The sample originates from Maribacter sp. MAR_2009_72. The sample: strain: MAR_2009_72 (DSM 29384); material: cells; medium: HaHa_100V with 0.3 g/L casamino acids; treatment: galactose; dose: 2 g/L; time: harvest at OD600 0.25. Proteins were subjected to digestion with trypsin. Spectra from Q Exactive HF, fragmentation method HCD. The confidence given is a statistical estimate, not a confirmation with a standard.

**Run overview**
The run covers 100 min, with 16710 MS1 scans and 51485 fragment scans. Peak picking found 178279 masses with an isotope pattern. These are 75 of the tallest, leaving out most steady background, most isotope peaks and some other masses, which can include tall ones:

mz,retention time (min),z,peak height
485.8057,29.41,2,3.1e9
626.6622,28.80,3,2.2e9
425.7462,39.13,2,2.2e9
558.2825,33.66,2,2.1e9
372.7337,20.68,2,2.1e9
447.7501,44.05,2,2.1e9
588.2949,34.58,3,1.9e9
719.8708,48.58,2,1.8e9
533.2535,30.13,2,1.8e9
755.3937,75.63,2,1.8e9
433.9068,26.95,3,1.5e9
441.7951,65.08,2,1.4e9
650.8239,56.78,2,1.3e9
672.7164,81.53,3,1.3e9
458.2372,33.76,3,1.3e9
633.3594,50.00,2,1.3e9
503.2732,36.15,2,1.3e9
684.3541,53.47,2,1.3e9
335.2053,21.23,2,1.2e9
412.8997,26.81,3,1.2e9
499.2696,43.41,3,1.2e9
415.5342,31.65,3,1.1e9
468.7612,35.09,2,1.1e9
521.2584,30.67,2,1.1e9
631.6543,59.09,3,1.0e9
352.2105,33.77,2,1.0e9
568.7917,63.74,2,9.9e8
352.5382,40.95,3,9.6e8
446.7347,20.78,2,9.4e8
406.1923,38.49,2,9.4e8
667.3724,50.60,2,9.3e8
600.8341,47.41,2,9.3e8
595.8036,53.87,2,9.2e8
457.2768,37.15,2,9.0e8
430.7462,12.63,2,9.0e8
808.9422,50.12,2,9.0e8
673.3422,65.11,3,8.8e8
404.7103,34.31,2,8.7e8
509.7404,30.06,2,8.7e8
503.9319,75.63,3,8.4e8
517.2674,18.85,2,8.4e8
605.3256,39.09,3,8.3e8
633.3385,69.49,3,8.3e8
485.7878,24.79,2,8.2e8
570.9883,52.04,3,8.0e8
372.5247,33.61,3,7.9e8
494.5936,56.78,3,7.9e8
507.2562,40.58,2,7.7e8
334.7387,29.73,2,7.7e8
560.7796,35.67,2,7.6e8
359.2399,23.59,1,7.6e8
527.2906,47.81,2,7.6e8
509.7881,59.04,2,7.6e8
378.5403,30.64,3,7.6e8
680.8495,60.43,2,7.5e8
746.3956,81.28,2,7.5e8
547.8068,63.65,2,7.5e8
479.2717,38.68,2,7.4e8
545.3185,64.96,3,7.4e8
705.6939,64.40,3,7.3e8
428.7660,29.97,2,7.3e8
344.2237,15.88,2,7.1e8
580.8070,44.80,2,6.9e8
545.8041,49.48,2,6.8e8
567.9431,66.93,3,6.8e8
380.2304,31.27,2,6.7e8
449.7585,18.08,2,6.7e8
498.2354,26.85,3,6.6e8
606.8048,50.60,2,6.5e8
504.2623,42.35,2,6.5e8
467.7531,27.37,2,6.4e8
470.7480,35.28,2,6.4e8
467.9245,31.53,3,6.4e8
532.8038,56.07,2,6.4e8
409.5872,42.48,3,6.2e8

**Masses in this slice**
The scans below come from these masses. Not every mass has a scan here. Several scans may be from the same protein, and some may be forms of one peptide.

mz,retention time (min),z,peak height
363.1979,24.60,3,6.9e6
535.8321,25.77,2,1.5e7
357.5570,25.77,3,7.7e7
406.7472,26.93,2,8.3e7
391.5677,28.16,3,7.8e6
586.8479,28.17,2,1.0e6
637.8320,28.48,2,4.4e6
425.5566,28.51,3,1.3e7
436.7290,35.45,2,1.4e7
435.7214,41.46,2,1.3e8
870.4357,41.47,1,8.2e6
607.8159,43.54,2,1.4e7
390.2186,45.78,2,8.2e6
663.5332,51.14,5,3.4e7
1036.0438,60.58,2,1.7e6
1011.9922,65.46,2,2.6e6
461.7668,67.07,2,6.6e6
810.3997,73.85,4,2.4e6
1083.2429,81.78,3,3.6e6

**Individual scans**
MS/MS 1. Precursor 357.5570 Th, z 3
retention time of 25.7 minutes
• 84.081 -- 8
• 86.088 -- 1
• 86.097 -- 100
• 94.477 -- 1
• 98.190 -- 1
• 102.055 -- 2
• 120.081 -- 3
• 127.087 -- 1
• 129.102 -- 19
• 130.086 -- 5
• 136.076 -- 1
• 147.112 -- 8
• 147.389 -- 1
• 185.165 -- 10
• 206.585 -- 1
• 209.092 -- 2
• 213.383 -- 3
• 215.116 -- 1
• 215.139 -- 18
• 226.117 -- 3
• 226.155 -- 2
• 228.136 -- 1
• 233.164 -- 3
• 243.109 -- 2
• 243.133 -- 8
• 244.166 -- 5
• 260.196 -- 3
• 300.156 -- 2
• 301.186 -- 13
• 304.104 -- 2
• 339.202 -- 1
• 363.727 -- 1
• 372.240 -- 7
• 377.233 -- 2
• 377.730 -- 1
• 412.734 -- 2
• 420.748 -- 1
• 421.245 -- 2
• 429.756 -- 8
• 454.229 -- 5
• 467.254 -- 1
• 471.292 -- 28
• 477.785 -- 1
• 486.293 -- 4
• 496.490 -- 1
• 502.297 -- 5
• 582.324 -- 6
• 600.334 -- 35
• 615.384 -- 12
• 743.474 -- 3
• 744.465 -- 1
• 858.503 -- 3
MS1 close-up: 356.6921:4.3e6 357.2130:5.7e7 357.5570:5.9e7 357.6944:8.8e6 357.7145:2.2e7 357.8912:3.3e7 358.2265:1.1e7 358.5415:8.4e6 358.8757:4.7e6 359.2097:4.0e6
Peaks accounted for: 147.112 = y1 +K; 260.196 = y2 +I; 502.297 = y4 +NQ; 615.384 = y5 +L; 743.474 = y6 +K; 372.240 = y6++; 858.503 = y7 +D; 429.756 = y7++; 486.293 = y8++ +I; 129.102 = y1-H2O; 130.086 = y1-NH3; 363.727 = y6-NH3++; 420.748 = y7-H2O++; 421.245 = y7-NH3++; 477.785 = y8-NH3++; 185.165 = a2; 243.109 = int. NQ; 84.081 = imm. K-NH3; 86.097 = imm. L/I
Leading candidate: VIDKLNQIK (99%)
Source protein: Periplasmic chaperone for outer membrane proteins SurA (SAMN05192540_2335, A0A1H4PPJ7, Maribacter dokdonensis)

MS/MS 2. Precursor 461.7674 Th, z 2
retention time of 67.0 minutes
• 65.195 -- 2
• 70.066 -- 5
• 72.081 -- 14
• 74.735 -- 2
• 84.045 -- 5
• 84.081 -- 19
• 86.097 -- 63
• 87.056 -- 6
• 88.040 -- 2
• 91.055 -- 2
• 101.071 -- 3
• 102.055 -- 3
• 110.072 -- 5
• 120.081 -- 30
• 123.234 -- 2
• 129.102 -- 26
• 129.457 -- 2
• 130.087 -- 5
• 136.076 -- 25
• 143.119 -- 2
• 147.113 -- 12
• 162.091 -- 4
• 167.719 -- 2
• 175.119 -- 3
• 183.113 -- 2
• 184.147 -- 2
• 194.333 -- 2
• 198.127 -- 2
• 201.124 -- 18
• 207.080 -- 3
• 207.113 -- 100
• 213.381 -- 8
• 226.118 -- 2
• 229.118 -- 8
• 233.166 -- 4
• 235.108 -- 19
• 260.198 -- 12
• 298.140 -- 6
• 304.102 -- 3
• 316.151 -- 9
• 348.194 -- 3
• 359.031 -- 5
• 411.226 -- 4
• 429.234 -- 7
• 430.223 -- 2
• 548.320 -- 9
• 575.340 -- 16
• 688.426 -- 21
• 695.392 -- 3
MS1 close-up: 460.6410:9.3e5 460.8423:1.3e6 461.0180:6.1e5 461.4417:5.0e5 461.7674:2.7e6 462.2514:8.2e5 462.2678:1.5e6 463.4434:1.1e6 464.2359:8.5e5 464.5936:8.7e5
Peaks accounted for: 147.113 = y1 +K; 575.340 = y5; 688.426 = y6 +I; 235.108 = b2 +SF; 348.194 = b3 +I; 129.102 = y1-H2O; 130.087 = y1-NH3; 207.113 = a2; 183.113 = int. IS-H2O; 201.124 = int. IS; 229.118 = int. ID; 298.140 = int. SID-H2O; 316.151 = int. SID; 429.234 = int. ISID; 84.081 = imm. K-NH3; 86.097 = imm. L/I; 88.040 = imm. D; 120.081 = imm. F
Leading candidate: SFIISIDK (25%)
Source protein: Response regulator transcription factor (V1I91_19215, A0ABU7IYY4, Maribacter cobaltidurans), if the peptide is right

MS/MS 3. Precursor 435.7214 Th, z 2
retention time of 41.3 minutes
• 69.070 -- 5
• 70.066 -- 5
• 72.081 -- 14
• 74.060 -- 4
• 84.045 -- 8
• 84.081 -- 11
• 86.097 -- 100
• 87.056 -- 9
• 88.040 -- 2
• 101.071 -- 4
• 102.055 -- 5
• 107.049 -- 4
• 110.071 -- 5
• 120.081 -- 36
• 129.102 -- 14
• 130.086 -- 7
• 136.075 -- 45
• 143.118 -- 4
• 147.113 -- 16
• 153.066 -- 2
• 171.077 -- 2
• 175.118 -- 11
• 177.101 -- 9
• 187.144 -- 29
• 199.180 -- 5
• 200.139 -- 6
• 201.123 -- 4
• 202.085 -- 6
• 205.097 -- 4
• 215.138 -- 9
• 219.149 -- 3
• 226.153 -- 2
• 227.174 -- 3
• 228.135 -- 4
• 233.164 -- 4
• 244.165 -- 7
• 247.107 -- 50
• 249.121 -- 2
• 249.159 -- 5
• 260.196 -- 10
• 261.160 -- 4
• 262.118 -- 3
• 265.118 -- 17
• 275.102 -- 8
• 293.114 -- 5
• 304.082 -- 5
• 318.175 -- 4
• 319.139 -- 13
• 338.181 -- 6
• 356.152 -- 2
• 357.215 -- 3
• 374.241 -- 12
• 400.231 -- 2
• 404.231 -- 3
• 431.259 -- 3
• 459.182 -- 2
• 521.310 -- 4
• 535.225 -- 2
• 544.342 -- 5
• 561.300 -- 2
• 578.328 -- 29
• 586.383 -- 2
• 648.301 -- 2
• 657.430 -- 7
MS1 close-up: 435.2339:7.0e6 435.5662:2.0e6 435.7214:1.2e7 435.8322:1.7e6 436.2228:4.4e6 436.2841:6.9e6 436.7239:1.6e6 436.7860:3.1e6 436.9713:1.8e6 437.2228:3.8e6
Peaks accounted for: 147.113 = y1 +K; 260.196 = y2 +I; 374.241 = y3 +N; 521.310 = y4 +F; 261.160 = y4++; 578.328 = y5 +G; 293.114 = b2 +EY; 129.102 = y1-H2O; 130.086 = y1-NH3; 357.215 = y3-NH3; 561.300 = y5-NH3; 275.102 = b2-H2O; 102.055 = a1; 265.118 = a2; 177.101 = int. GF-CO; 200.139 = int. NI-CO; 205.097 = int. GF; 228.135 = int. NI; 262.118 = int. FN; 319.139 = int. GFN; 84.045 = imm. E-H2O; 84.081 = imm. K-NH3; 86.097 = imm. L/I; 87.056 = imm. N; 120.081 = imm. F; 136.075 = imm. Y
Leading candidate: EYGFNIK (99%)
Looks chimeric with: TLILINGK, 2+, precursor 436.28. Ions: 215.138 = b2; 318.175 = y3; 431.259 = y4; 544.342 = y5; 657.430 = y6

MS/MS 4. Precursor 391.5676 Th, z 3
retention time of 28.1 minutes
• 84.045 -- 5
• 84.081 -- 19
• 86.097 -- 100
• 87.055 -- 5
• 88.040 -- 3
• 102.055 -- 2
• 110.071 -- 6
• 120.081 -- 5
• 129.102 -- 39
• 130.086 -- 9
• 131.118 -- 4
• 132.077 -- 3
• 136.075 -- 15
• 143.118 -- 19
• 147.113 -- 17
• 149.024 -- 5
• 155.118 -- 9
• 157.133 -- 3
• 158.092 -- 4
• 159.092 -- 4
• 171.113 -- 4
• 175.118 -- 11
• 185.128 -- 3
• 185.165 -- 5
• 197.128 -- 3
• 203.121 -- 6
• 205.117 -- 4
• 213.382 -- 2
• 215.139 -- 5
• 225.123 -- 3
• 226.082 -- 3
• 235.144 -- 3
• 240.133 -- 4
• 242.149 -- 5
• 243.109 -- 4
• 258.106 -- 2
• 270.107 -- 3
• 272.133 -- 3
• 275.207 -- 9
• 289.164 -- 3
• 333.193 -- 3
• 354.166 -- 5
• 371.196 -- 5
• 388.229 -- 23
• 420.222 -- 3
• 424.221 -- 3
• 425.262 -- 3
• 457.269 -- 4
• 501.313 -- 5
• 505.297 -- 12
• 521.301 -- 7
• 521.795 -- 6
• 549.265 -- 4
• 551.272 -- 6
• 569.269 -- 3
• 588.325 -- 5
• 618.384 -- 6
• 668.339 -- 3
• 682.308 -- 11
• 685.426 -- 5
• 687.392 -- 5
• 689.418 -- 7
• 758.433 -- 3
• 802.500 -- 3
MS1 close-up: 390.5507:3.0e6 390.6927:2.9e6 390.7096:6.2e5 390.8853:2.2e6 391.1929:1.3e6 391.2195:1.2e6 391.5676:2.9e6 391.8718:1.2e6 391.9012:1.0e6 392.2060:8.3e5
Peaks accounted for: 147.113 = y1 +K; 275.207 = y2 +K; 505.297 = y4 +TE; 618.384 = y5 +L; 689.418 = y6 +A; 802.500 = y7 +L; 242.149 = b2 +IQ; 371.196 = b3 +E; 129.102 = y1-H2O; 130.086 = y1-NH3; 457.269 = y8-H2O++; 521.301 = y9-H2O++; 521.795 = y9-NH3++; 225.123 = b2-NH3; 354.166 = b3-NH3; 84.045 = imm. E-H2O; 84.081 = imm. K-NH3; 86.097 = imm. L/I; 102.055 = imm. E
Leading candidate: IQELALTEKK (99%)
Source protein: Periplasmic chaperone for outer membrane proteins SurA (SAMN05192540_2335, A0A1H4PPJ7, Maribacter dokdonensis)

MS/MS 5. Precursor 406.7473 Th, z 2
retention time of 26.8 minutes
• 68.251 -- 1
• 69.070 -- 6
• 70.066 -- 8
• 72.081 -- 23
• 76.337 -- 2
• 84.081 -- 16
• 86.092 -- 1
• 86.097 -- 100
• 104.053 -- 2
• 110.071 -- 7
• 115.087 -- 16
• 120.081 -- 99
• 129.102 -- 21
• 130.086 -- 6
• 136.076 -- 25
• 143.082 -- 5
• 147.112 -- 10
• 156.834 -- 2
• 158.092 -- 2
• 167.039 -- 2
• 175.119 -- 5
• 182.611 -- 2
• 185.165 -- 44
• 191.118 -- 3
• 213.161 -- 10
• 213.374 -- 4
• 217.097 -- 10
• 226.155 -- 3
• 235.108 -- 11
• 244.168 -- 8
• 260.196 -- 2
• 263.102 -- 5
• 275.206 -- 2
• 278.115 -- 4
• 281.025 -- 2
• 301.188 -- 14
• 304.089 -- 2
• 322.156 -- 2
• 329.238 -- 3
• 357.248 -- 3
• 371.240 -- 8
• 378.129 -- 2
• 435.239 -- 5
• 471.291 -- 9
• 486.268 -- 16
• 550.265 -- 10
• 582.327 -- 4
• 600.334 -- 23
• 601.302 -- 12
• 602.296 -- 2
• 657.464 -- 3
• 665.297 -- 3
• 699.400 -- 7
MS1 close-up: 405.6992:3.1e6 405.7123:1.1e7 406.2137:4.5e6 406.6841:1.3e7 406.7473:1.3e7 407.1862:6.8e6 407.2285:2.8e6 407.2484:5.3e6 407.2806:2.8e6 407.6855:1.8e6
Peaks accounted for: 147.112 = y1 +K; 244.168 = y2 +P; 301.188 = y3 +G; 471.291 = y5 +GI; 600.334 = y6 +E; 699.400 = y7 +V; 213.161 = b2 +LV; 129.102 = y1-H2O; 130.086 = y1-NH3; 226.155 = y2-H2O; 582.327 = y6-H2O; 185.165 = a2; 70.066 = imm. P; 72.081 = imm. V; 84.081 = imm. K-NH3; 86.097 = imm. L/I
Leading candidate: LVEGIGPK (50%) or IVEGIGPK (50%)
Source protein: Predicted 5' DNA nuclease, flap endonuclease-1-like, helix-3-turn-helix (H3TH) domain (SAMN05192540_0944, A0A1H4KHU5, Maribacter dokdonensis)

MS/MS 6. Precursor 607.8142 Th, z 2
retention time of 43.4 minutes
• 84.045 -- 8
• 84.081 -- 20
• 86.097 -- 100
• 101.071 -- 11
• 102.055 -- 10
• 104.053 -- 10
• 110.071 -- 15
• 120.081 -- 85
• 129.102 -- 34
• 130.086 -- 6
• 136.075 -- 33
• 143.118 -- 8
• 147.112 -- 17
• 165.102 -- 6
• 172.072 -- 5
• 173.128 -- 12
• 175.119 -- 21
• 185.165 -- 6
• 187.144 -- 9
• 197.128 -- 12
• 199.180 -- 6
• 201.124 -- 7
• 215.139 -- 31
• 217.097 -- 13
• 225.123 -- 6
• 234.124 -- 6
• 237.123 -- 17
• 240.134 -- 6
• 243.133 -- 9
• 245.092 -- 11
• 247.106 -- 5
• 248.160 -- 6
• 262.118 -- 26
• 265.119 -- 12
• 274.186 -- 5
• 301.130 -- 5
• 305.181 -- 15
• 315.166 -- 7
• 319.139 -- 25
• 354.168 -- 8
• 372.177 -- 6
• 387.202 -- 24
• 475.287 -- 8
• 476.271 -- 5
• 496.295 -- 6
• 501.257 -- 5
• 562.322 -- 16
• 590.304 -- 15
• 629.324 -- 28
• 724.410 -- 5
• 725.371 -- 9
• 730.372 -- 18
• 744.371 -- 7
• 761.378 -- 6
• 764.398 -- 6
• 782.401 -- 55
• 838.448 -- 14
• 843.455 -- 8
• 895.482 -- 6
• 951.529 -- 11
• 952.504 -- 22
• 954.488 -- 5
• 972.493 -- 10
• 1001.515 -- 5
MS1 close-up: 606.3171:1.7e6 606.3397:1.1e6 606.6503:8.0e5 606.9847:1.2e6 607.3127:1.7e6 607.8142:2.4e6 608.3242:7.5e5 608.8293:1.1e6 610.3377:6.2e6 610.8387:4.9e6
Peaks accounted for: 175.119 = y1 +R; 274.186 = y2 +V; 629.324 = y5 +PEE; 315.166 = y5++; 730.372 = y6 +T; 843.455 = y7 +I; 972.493 = y8 +E; 243.133 = b2 +EI; 372.177 = b3 +E; 954.488 = y8-H2O; 225.123 = b2-H2O; 354.168 = b3-H2O; 102.055 = a1; 215.139 = a2; 84.045 = imm. E-H2O; 86.097 = imm. L/I
Leading candidate: EIEITPEEVR (95%)
Source protein: Periplasmic chaperone for outer membrane proteins SurA (SAMN05192540_2335, A0A1H4PPJ7, Maribacter dokdonensis)
Looks chimeric with: FNGLGYSGIGTK, 2+, precursor 607.31. Ions: 147.112 = y1; 248.160 = y2; 262.118 = b2; 305.181 = y3; 319.139 = b3; 475.287 = y5; 562.322 = y6; 782.401 = y8; 895.482 = y9; 952.504 = y10

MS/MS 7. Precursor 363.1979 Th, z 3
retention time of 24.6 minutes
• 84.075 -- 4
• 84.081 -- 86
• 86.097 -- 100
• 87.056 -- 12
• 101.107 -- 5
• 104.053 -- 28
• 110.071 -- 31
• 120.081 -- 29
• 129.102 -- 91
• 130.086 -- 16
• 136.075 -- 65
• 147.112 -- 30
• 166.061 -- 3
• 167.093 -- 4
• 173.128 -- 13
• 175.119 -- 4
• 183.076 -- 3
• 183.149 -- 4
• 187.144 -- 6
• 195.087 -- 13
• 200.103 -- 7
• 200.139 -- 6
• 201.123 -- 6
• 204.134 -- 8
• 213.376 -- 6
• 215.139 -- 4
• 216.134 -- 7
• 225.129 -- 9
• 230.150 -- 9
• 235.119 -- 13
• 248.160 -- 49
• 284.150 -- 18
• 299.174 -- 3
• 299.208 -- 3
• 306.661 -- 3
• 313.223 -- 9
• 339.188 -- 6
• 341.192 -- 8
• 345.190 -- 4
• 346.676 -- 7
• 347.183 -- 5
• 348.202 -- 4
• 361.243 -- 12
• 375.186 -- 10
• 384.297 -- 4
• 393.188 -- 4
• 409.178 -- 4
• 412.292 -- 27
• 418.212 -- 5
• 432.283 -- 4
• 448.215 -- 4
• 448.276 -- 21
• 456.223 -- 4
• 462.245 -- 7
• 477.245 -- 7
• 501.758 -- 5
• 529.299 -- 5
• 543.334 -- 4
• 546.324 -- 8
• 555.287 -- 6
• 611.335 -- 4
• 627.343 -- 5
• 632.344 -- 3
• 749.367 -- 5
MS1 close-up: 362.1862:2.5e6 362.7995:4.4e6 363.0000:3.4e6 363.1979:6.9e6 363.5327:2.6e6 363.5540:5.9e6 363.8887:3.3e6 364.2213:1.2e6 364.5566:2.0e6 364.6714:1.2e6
Peaks accounted for: 147.112 = y1 +K; 248.160 = y2 +T; 361.243 = y3 +I; 448.276 = y4 +S; 611.335 = y5 +Y; 216.134 = b2 +SK; 477.245 = b5 +GGF; 129.102 = y1-H2O; 130.086 = y1-NH3; 230.150 = y2-H2O; 84.081 = imm. K-NH3; 86.097 = imm. L/I; 101.107 = imm. K; 120.081 = imm. F; 136.075 = imm. Y
Leading candidate: SKGGFYSITK (95%)
Source protein: Periplasmic chaperone for outer membrane proteins SurA (SAMN05192540_2335, A0A1H4PPJ7, Maribacter dokdonensis)
Looks chimeric with: KAIVMNAITK, 3+, precursor 363.55. Ions: 200.139 = b2; 313.223 = b3; 412.292 = b4; 432.283 = y4; 543.334 = b5; 546.324 = y5

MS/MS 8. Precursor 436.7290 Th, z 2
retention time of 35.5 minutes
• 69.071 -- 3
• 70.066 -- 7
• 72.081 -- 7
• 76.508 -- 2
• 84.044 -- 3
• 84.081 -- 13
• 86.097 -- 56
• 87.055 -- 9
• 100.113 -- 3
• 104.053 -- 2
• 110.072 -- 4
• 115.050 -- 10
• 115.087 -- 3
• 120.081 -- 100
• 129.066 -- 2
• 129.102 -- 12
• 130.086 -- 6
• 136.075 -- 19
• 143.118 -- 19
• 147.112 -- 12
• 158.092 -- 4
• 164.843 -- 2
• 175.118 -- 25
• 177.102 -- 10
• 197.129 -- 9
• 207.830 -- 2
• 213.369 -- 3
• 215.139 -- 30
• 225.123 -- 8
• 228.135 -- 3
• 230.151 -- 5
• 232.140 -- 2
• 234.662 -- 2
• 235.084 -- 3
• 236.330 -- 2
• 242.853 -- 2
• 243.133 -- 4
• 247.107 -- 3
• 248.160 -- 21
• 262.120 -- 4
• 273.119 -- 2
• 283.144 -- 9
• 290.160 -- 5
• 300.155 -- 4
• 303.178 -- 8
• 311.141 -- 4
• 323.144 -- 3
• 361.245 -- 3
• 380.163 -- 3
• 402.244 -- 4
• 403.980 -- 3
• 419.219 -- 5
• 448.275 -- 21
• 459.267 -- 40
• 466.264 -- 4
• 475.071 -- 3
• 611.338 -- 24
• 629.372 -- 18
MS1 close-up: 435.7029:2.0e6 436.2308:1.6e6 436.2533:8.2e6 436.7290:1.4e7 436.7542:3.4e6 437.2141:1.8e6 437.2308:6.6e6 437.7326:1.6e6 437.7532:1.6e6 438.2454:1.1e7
Relative to scan 7, the neutral mass is about 215.13 Da lighter. Shared peaks include scan 7's y1, y2, y3, y4 and y5. Shifted by that mass: scan 7's b5 to 262.120 (b3 here).
Peaks accounted for: 147.112 = y1 +K; 248.160 = y2 +T; 361.245 = y3 +I; 448.275 = y4 +S; 611.338 = y5 +Y; 115.050 = b2 +GG; 262.120 = b3 +F; 129.102 = y1-H2O; 130.086 = y1-NH3; 230.151 = y2-H2O; 87.055 = a2; 197.129 = int. IT-H2O; 215.139 = int. IT; 283.144 = int. FY-CO; 311.141 = int. FY; 84.081 = imm. K-NH3; 86.097 = imm. L/I; 120.081 = imm. F; 136.075 = imm. Y
Leading candidate: GGFYSITK (99%)
Source protein: Periplasmic chaperone for outer membrane proteins SurA (SAMN05192540_2335, A0A1H4PPJ7, Maribacter dokdonensis)

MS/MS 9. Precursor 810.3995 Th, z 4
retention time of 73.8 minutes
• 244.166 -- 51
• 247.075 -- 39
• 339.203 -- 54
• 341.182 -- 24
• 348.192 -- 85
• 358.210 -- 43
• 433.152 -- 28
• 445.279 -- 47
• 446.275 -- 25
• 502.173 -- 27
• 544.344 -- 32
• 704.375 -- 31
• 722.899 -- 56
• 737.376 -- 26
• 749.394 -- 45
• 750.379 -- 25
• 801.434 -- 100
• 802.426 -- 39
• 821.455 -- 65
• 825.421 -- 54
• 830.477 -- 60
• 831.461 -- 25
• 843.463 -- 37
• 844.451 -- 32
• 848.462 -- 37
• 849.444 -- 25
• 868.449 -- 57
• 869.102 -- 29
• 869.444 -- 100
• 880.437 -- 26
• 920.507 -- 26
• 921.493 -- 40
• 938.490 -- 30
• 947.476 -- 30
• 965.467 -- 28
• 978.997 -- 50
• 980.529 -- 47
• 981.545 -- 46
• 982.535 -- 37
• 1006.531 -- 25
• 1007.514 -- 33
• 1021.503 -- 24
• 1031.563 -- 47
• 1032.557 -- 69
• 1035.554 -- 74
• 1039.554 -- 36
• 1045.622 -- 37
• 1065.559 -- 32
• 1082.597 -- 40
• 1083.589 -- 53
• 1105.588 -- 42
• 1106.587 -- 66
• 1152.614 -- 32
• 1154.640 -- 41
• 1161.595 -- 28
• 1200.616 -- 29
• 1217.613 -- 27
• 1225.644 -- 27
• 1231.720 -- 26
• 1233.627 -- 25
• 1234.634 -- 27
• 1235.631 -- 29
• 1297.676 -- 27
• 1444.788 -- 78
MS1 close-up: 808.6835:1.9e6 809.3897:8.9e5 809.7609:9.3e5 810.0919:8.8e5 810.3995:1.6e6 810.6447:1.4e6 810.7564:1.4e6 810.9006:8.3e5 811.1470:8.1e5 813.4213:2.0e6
Peaks accounted for: 704.375 = y6; 801.434 = y7 +P; 938.490 = y8 +H; 1039.554 = y9 +T; 1152.614 = y10 +L; 830.477 = y15++; 825.421 = y22+++; 869.102 = y23+++ +M; 247.075 = b2 +MD; 433.152 = b3 +W; 821.455 = y15-H2O++; 982.535 = y18-H2O++; 502.173 = b4-H2O; 869.444 = y23+++ 13C
Leading candidate: MDWSIMSFEEANHPPTVILTHPDELTVK at M+1 (85%)

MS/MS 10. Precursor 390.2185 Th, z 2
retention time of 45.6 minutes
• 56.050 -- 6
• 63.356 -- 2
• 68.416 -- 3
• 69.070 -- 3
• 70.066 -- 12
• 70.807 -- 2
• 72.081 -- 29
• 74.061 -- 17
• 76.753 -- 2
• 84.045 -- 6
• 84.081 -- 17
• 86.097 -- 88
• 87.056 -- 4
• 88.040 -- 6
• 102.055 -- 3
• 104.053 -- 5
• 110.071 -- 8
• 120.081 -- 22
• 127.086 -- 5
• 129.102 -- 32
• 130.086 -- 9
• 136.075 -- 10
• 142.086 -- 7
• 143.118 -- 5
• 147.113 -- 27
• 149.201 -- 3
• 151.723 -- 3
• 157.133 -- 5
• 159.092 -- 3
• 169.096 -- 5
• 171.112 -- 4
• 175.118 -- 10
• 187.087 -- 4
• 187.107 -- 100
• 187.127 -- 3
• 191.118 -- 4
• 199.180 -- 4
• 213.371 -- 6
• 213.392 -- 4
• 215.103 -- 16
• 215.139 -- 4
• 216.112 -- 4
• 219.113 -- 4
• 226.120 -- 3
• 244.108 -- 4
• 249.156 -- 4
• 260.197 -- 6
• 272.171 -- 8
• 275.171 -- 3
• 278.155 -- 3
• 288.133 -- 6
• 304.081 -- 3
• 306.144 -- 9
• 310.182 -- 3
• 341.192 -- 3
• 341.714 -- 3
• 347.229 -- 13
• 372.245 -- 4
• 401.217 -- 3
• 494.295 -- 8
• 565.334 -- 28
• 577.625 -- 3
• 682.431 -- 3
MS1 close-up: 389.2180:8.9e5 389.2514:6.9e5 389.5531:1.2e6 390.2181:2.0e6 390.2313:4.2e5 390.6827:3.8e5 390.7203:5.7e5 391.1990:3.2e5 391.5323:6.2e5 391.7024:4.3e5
Peaks accounted for: 147.113 = y1 +K; 260.197 = y2 +L; 347.229 = y3 +S; 494.295 = y4 +F; 565.334 = y5 +A; 215.103 = b2 +DV; 129.102 = y1-H2O; 130.086 = y1-NH3; 88.040 = a1; 187.107 = a2; 143.118 = int. VA-CO; 171.112 = int. VA; 191.118 = int. AF-CO; 219.113 = int. AF; 288.133 = int. AFS-H2O; 306.144 = int. AFS; 72.081 = imm. V; 84.081 = imm. K-NH3; 86.097 = imm. L/I; 120.081 = imm. F
Leading candidate: DVAFSLK (85%)
Source protein: Periplasmic chaperone for outer membrane proteins SurA (SAMN05192540_2335, A0A1H4PPJ7, Maribacter dokdonensis)

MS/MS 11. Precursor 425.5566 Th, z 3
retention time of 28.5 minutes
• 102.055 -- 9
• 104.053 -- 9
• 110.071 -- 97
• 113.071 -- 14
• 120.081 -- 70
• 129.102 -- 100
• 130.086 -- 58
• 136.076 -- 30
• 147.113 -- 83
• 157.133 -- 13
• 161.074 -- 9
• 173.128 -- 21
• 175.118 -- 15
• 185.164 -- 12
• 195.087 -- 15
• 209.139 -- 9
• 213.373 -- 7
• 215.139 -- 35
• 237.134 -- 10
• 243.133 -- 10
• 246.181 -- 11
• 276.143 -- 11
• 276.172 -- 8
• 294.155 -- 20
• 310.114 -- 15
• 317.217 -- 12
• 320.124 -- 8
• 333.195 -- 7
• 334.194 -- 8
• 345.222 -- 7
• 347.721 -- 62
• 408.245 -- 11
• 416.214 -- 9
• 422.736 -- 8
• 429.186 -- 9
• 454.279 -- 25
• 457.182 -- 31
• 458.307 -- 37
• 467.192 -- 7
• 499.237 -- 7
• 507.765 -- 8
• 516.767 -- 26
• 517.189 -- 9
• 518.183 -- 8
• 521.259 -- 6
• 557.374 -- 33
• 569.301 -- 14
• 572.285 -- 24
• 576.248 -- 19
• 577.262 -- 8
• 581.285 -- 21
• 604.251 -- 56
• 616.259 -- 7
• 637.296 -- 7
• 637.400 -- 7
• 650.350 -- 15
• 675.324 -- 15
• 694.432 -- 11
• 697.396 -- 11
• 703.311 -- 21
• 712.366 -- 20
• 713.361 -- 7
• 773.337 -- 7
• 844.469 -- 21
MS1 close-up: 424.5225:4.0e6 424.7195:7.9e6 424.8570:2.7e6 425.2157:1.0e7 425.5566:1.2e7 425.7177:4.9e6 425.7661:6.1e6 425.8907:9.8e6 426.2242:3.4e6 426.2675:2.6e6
Peaks accounted for: 147.113 = y1 +K; 317.217 = y3 +GI; 454.279 = y4 +H; 569.301 = y5 +D; 697.396 = y6 +K; 844.469 = y7 +F; 422.736 = y7++; 516.767 = y9++ +GM; 581.285 = y10++ +E; 243.133 = b2 +IE; 129.102 = y1-H2O; 130.086 = y1-NH3; 507.765 = y9-H2O++; 572.285 = y10-H2O++; 215.139 = a2; 195.087 = int. HG; 276.172 = int. FK; 310.114 = int. DHG; 102.055 = imm. E; 104.053 = imm. M; 110.071 = imm. H; 120.081 = imm. F
Leading candidate: IEGMFKDHGIK (99%)
Source protein: Predicted 5' DNA nuclease, flap endonuclease-1-like, helix-3-turn-helix (H3TH) domain (SAMN05192540_0944, A0A1H4KHU5, Maribacter dokdonensis)

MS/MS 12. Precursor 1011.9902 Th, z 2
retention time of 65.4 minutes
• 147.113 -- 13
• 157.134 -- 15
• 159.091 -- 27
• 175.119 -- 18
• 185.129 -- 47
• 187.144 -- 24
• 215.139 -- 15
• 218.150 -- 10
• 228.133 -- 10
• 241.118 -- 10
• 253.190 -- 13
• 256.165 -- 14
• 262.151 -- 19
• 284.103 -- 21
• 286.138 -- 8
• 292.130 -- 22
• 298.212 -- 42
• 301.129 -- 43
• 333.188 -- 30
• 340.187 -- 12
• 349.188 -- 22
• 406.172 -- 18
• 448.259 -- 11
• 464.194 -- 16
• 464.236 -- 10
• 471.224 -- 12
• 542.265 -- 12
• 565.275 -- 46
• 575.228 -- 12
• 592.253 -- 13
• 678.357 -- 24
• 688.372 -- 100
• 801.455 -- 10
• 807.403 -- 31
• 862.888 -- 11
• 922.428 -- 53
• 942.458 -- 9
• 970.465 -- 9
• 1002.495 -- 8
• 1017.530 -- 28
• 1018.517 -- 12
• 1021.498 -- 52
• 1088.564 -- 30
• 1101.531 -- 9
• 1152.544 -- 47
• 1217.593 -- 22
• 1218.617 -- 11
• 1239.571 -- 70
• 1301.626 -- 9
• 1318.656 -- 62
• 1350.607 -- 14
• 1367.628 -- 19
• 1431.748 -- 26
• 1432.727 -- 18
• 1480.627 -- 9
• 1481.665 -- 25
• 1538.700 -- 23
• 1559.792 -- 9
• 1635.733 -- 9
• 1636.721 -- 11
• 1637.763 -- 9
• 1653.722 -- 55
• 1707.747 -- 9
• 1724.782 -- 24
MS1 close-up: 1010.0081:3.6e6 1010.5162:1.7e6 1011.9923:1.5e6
Peaks accounted for: 175.119 = y1 +R; 262.151 = y2 +S; 333.188 = y3 +A; 565.275 = y5 +TM; 678.357 = y6 +I; 807.403 = y7 +E; 922.428 = y8 +D; 1021.498 = y9 +V; 1152.544 = y10 +M; 1239.571 = y11 +S; 1367.628 = y12 +Q; 1481.665 = y13 +N; 1538.700 = y14 +G; 1653.722 = y15 +N[+0.9840]; 862.888 = y16++ +A; 185.129 = b2 +LA; 298.212 = b3 +I; 1350.607 = y12-NH3; 157.134 = a2; 187.144 = int. IT-CO; 215.139 = int. IT; 256.165 = int. AIA
Leading candidate: LAIAN[+0.9840]GNQSMVDEITMASR at M+1 (90%)

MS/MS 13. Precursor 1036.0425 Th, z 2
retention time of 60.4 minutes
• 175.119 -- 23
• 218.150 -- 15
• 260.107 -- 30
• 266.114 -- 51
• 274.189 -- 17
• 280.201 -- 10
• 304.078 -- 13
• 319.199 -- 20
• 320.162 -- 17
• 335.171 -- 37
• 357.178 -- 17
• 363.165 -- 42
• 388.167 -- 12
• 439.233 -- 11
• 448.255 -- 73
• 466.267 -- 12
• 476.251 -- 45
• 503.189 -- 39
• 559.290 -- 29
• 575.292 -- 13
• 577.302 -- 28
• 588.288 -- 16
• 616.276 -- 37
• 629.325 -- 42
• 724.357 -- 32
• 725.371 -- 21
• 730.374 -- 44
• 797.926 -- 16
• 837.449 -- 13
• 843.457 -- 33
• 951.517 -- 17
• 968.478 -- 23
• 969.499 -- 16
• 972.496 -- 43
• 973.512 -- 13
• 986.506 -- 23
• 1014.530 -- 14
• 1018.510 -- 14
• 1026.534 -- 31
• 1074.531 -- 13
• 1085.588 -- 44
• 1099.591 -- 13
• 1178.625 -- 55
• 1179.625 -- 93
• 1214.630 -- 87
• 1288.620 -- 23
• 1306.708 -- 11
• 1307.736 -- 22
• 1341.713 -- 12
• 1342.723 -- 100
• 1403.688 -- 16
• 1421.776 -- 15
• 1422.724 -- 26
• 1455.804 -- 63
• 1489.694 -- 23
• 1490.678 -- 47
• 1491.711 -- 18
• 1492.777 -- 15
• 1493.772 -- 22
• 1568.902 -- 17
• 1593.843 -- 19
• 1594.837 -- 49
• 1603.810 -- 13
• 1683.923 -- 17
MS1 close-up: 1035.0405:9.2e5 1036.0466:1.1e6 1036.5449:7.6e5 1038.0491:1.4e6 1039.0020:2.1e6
Compared with scan 6, this peptide measures about 856.46 Da heavier. Shared peaks include that scan's y1, y2, y5, y6, y7 and y8. Shifted by that mass: scan 6's b2 to 1099.591 (b9 here).
Peaks accounted for: 175.119 = y1 +R; 274.189 = y2 +V; 629.325 = y5 +PEE; 730.374 = y6 +T; 843.457 = y7 +I; 972.496 = y8 +E; 1085.588 = y9 +I; 1214.630 = y10 +E; 1342.723 = y11 +K; 1455.804 = y12 +I; 1568.902 = y13 +I; 1683.923 = y14 +D; 260.107 = b2 +MQ; 388.167 = b3 +Q; 503.189 = b4 +D; 616.276 = b5 +I; 986.506 = b8 +IKE; 1099.591 = b9 +I; 1341.713 = b11 +EI; 968.478 = b8-H2O; 357.178 = int. QDI
Leading candidate: MQQDIIKEIEITPEEVR (99%)
Source protein: Periplasmic chaperone for outer membrane proteins SurA (SAMN05192540_2335, A0A1H4PPJ7, Maribacter dokdonensis)

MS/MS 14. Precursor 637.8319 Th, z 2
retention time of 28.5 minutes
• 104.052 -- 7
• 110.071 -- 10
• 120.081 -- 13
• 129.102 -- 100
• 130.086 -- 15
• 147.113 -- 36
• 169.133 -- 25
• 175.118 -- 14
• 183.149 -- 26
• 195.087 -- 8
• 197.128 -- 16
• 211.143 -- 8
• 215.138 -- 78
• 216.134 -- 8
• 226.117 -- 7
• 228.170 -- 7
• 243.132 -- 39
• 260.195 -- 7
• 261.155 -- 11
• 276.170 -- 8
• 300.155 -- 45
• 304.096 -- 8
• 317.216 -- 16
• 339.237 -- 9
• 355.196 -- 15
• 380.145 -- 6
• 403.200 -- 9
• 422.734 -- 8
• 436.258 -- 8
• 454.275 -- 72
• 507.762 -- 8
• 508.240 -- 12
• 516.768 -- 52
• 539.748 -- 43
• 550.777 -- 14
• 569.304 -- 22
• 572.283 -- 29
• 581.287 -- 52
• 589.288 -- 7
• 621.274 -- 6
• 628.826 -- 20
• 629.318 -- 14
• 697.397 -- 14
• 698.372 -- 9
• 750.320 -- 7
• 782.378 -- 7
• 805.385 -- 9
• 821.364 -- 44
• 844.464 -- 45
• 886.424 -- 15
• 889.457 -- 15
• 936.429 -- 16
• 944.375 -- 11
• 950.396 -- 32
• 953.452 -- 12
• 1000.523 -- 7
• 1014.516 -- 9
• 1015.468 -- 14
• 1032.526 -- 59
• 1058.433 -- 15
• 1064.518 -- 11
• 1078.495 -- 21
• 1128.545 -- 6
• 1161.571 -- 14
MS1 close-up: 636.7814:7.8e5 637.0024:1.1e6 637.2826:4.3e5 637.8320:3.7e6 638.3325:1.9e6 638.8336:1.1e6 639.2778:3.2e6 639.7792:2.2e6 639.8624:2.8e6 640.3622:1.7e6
The same neutral mass as scan 11, in a different charge state and at about the same time. Shared peaks include scan 11's y3, y4, y5, y6, y7, y7++, y9++ and y10++.
Peaks accounted for: 147.113 = y1 +K; 260.195 = y2 +I; 317.216 = y3 +G; 454.275 = y4 +H; 569.304 = y5 +D; 697.397 = y6 +K; 844.464 = y7 +F; 422.734 = y7++; 1032.526 = y9 +GM; 516.768 = y9++; 1161.571 = y10 +E; 581.287 = y10++; 243.132 = b2 +IE; 300.155 = b3 +G; 1015.468 = b9; 508.240 = b9++; 1128.545 = b10 +I; 129.102 = y1-H2O; 130.086 = y1-NH3; 1014.516 = y9-H2O; 507.762 = y9-H2O++; 572.283 = y10-H2O++; 215.138 = a2; 628.826 = prec-H2O++; 629.318 = prec-NH3++; 195.087 = int. HG; 276.170 = int. FK; 104.052 = imm. M; 110.071 = imm. H; 120.081 = imm. F
Leading candidate: IEGMFKDHGIK (99%)
Source protein: Predicted 5' DNA nuclease, flap endonuclease-1-like, helix-3-turn-helix (H3TH) domain (SAMN05192540_0944, A0A1H4KHU5, Maribacter dokdonensis)

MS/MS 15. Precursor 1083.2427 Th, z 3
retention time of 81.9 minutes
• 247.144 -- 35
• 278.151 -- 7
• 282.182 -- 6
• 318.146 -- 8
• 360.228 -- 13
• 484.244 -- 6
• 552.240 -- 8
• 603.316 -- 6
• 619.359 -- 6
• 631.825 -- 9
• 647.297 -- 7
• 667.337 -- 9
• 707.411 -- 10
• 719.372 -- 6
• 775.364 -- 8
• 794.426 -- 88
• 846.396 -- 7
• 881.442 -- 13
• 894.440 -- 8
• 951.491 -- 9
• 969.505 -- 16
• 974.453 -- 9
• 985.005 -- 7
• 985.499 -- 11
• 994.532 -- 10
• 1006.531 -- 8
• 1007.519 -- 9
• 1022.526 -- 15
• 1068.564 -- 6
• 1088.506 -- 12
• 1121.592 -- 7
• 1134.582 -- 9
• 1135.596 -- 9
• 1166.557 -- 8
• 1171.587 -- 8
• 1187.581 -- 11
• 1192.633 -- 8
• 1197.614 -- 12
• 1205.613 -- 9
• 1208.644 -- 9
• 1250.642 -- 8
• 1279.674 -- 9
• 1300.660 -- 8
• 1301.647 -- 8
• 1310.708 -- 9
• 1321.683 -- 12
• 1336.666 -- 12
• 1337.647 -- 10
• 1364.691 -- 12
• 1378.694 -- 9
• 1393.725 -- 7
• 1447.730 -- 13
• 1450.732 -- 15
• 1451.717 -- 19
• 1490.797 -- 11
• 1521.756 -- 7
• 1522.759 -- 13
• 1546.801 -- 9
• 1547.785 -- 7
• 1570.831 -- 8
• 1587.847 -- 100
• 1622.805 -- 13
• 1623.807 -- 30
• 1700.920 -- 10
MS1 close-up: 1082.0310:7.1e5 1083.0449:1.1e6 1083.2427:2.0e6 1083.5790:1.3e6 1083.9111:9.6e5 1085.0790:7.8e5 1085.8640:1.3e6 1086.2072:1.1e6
Peaks accounted for: 278.151 = y2 +MK; 619.359 = y5 +VEL; 881.442 = y7 +FD; 994.532 = y8 +I; 1208.644 = y10 +TL; 1279.674 = y11 +A; 1393.725 = y12 +N; 1490.797 = y13 +P; 1587.847 = y14 +P; 794.426 = y14++; 1700.920 = y15 +I; 247.144 = b2 +FV; 360.228 = b3 +I; 1006.531 = b9; 1134.582 = b11 +GA; 1205.613 = b12 +A; 1447.730 = b16; 1546.801 = b17 +V; 1570.831 = y14-NH3
Leading candidate: FVIPSDLAYGAAGAGGVIPPNATLIFDVELMK at M+1 (99%)

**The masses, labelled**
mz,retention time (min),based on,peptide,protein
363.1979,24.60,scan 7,SKGGFYSITK,Periplasmic chaperone for outer membrane proteins SurA (A0A1H4PPJ7)
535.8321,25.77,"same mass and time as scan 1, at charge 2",VIDKLNQIK,Periplasmic chaperone for outer membrane proteins SurA (A0A1H4PPJ7)
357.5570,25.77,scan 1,VIDKLNQIK,Periplasmic chaperone for outer membrane proteins SurA (A0A1H4PPJ7)
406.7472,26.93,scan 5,LVEGIGPK (I or L uncertain),"Predicted 5' DNA nuclease, flap endonuclease-1-like, helix-3-turn-helix (H3TH) domain (A0A1H4KHU5)"
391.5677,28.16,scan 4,IQELALTEKK,Periplasmic chaperone for outer membrane proteins SurA (A0A1H4PPJ7)
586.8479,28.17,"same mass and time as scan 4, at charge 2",IQELALTEKK,Periplasmic chaperone for outer membrane proteins SurA (A0A1H4PPJ7)
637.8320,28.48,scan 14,IEGMFKDHGIK,"Predicted 5' DNA nuclease, flap endonuclease-1-like, helix-3-turn-helix (H3TH) domain (A0A1H4KHU5)"
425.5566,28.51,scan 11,IEGMFKDHGIK,"Predicted 5' DNA nuclease, flap endonuclease-1-like, helix-3-turn-helix (H3TH) domain (A0A1H4KHU5)"
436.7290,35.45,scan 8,GGFYSITK,Periplasmic chaperone for outer membrane proteins SurA (A0A1H4PPJ7)
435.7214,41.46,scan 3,EYGFNIK,-
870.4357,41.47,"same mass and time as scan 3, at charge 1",EYGFNIK,-
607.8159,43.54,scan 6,EIEITPEEVR,Periplasmic chaperone for outer membrane proteins SurA (A0A1H4PPJ7)
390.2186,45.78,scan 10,DVAFSLK,Periplasmic chaperone for outer membrane proteins SurA (A0A1H4PPJ7)
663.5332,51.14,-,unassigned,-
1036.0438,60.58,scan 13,MQQDIIKEIEITPEEVR,Periplasmic chaperone for outer membrane proteins SurA (A0A1H4PPJ7)
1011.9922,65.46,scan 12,LAIAN[+0.9840]GNQSMVDEITMASR at M+1,-
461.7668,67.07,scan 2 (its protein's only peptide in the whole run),SFIISIDK (only a guess),"Response regulator transcription factor (A0ABU7IYY4), if the peptide is right (rests on one peptide)"
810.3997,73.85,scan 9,MDWSIMSFEEANHPPTVILTHPDELTVK at M+1,-
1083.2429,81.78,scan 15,FVIPSDLAYGAAGAGGVIPPNATLIFDVELMK at M+1,-

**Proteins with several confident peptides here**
- Scans 1, 4, 6, 7, 8, 10 and 13: 7 peptides of Periplasmic chaperone for outer membrane proteins SurA (SAMN05192540_2335, A0A1H4PPJ7, Maribacter dokdonensis). These scans cover residues 183-199, 236-244, 269-278, 288-294 and 448-457 of its 492 residues.
- Scans 5, 11 and 14: 2 peptides of Predicted 5' DNA nuclease, flap endonuclease-1-like, helix-3-turn-helix (H3TH) domain (SAMN05192540_0944, A0A1H4KHU5, Maribacter dokdonensis). These scans cover residues 136-154 of its 213 residues.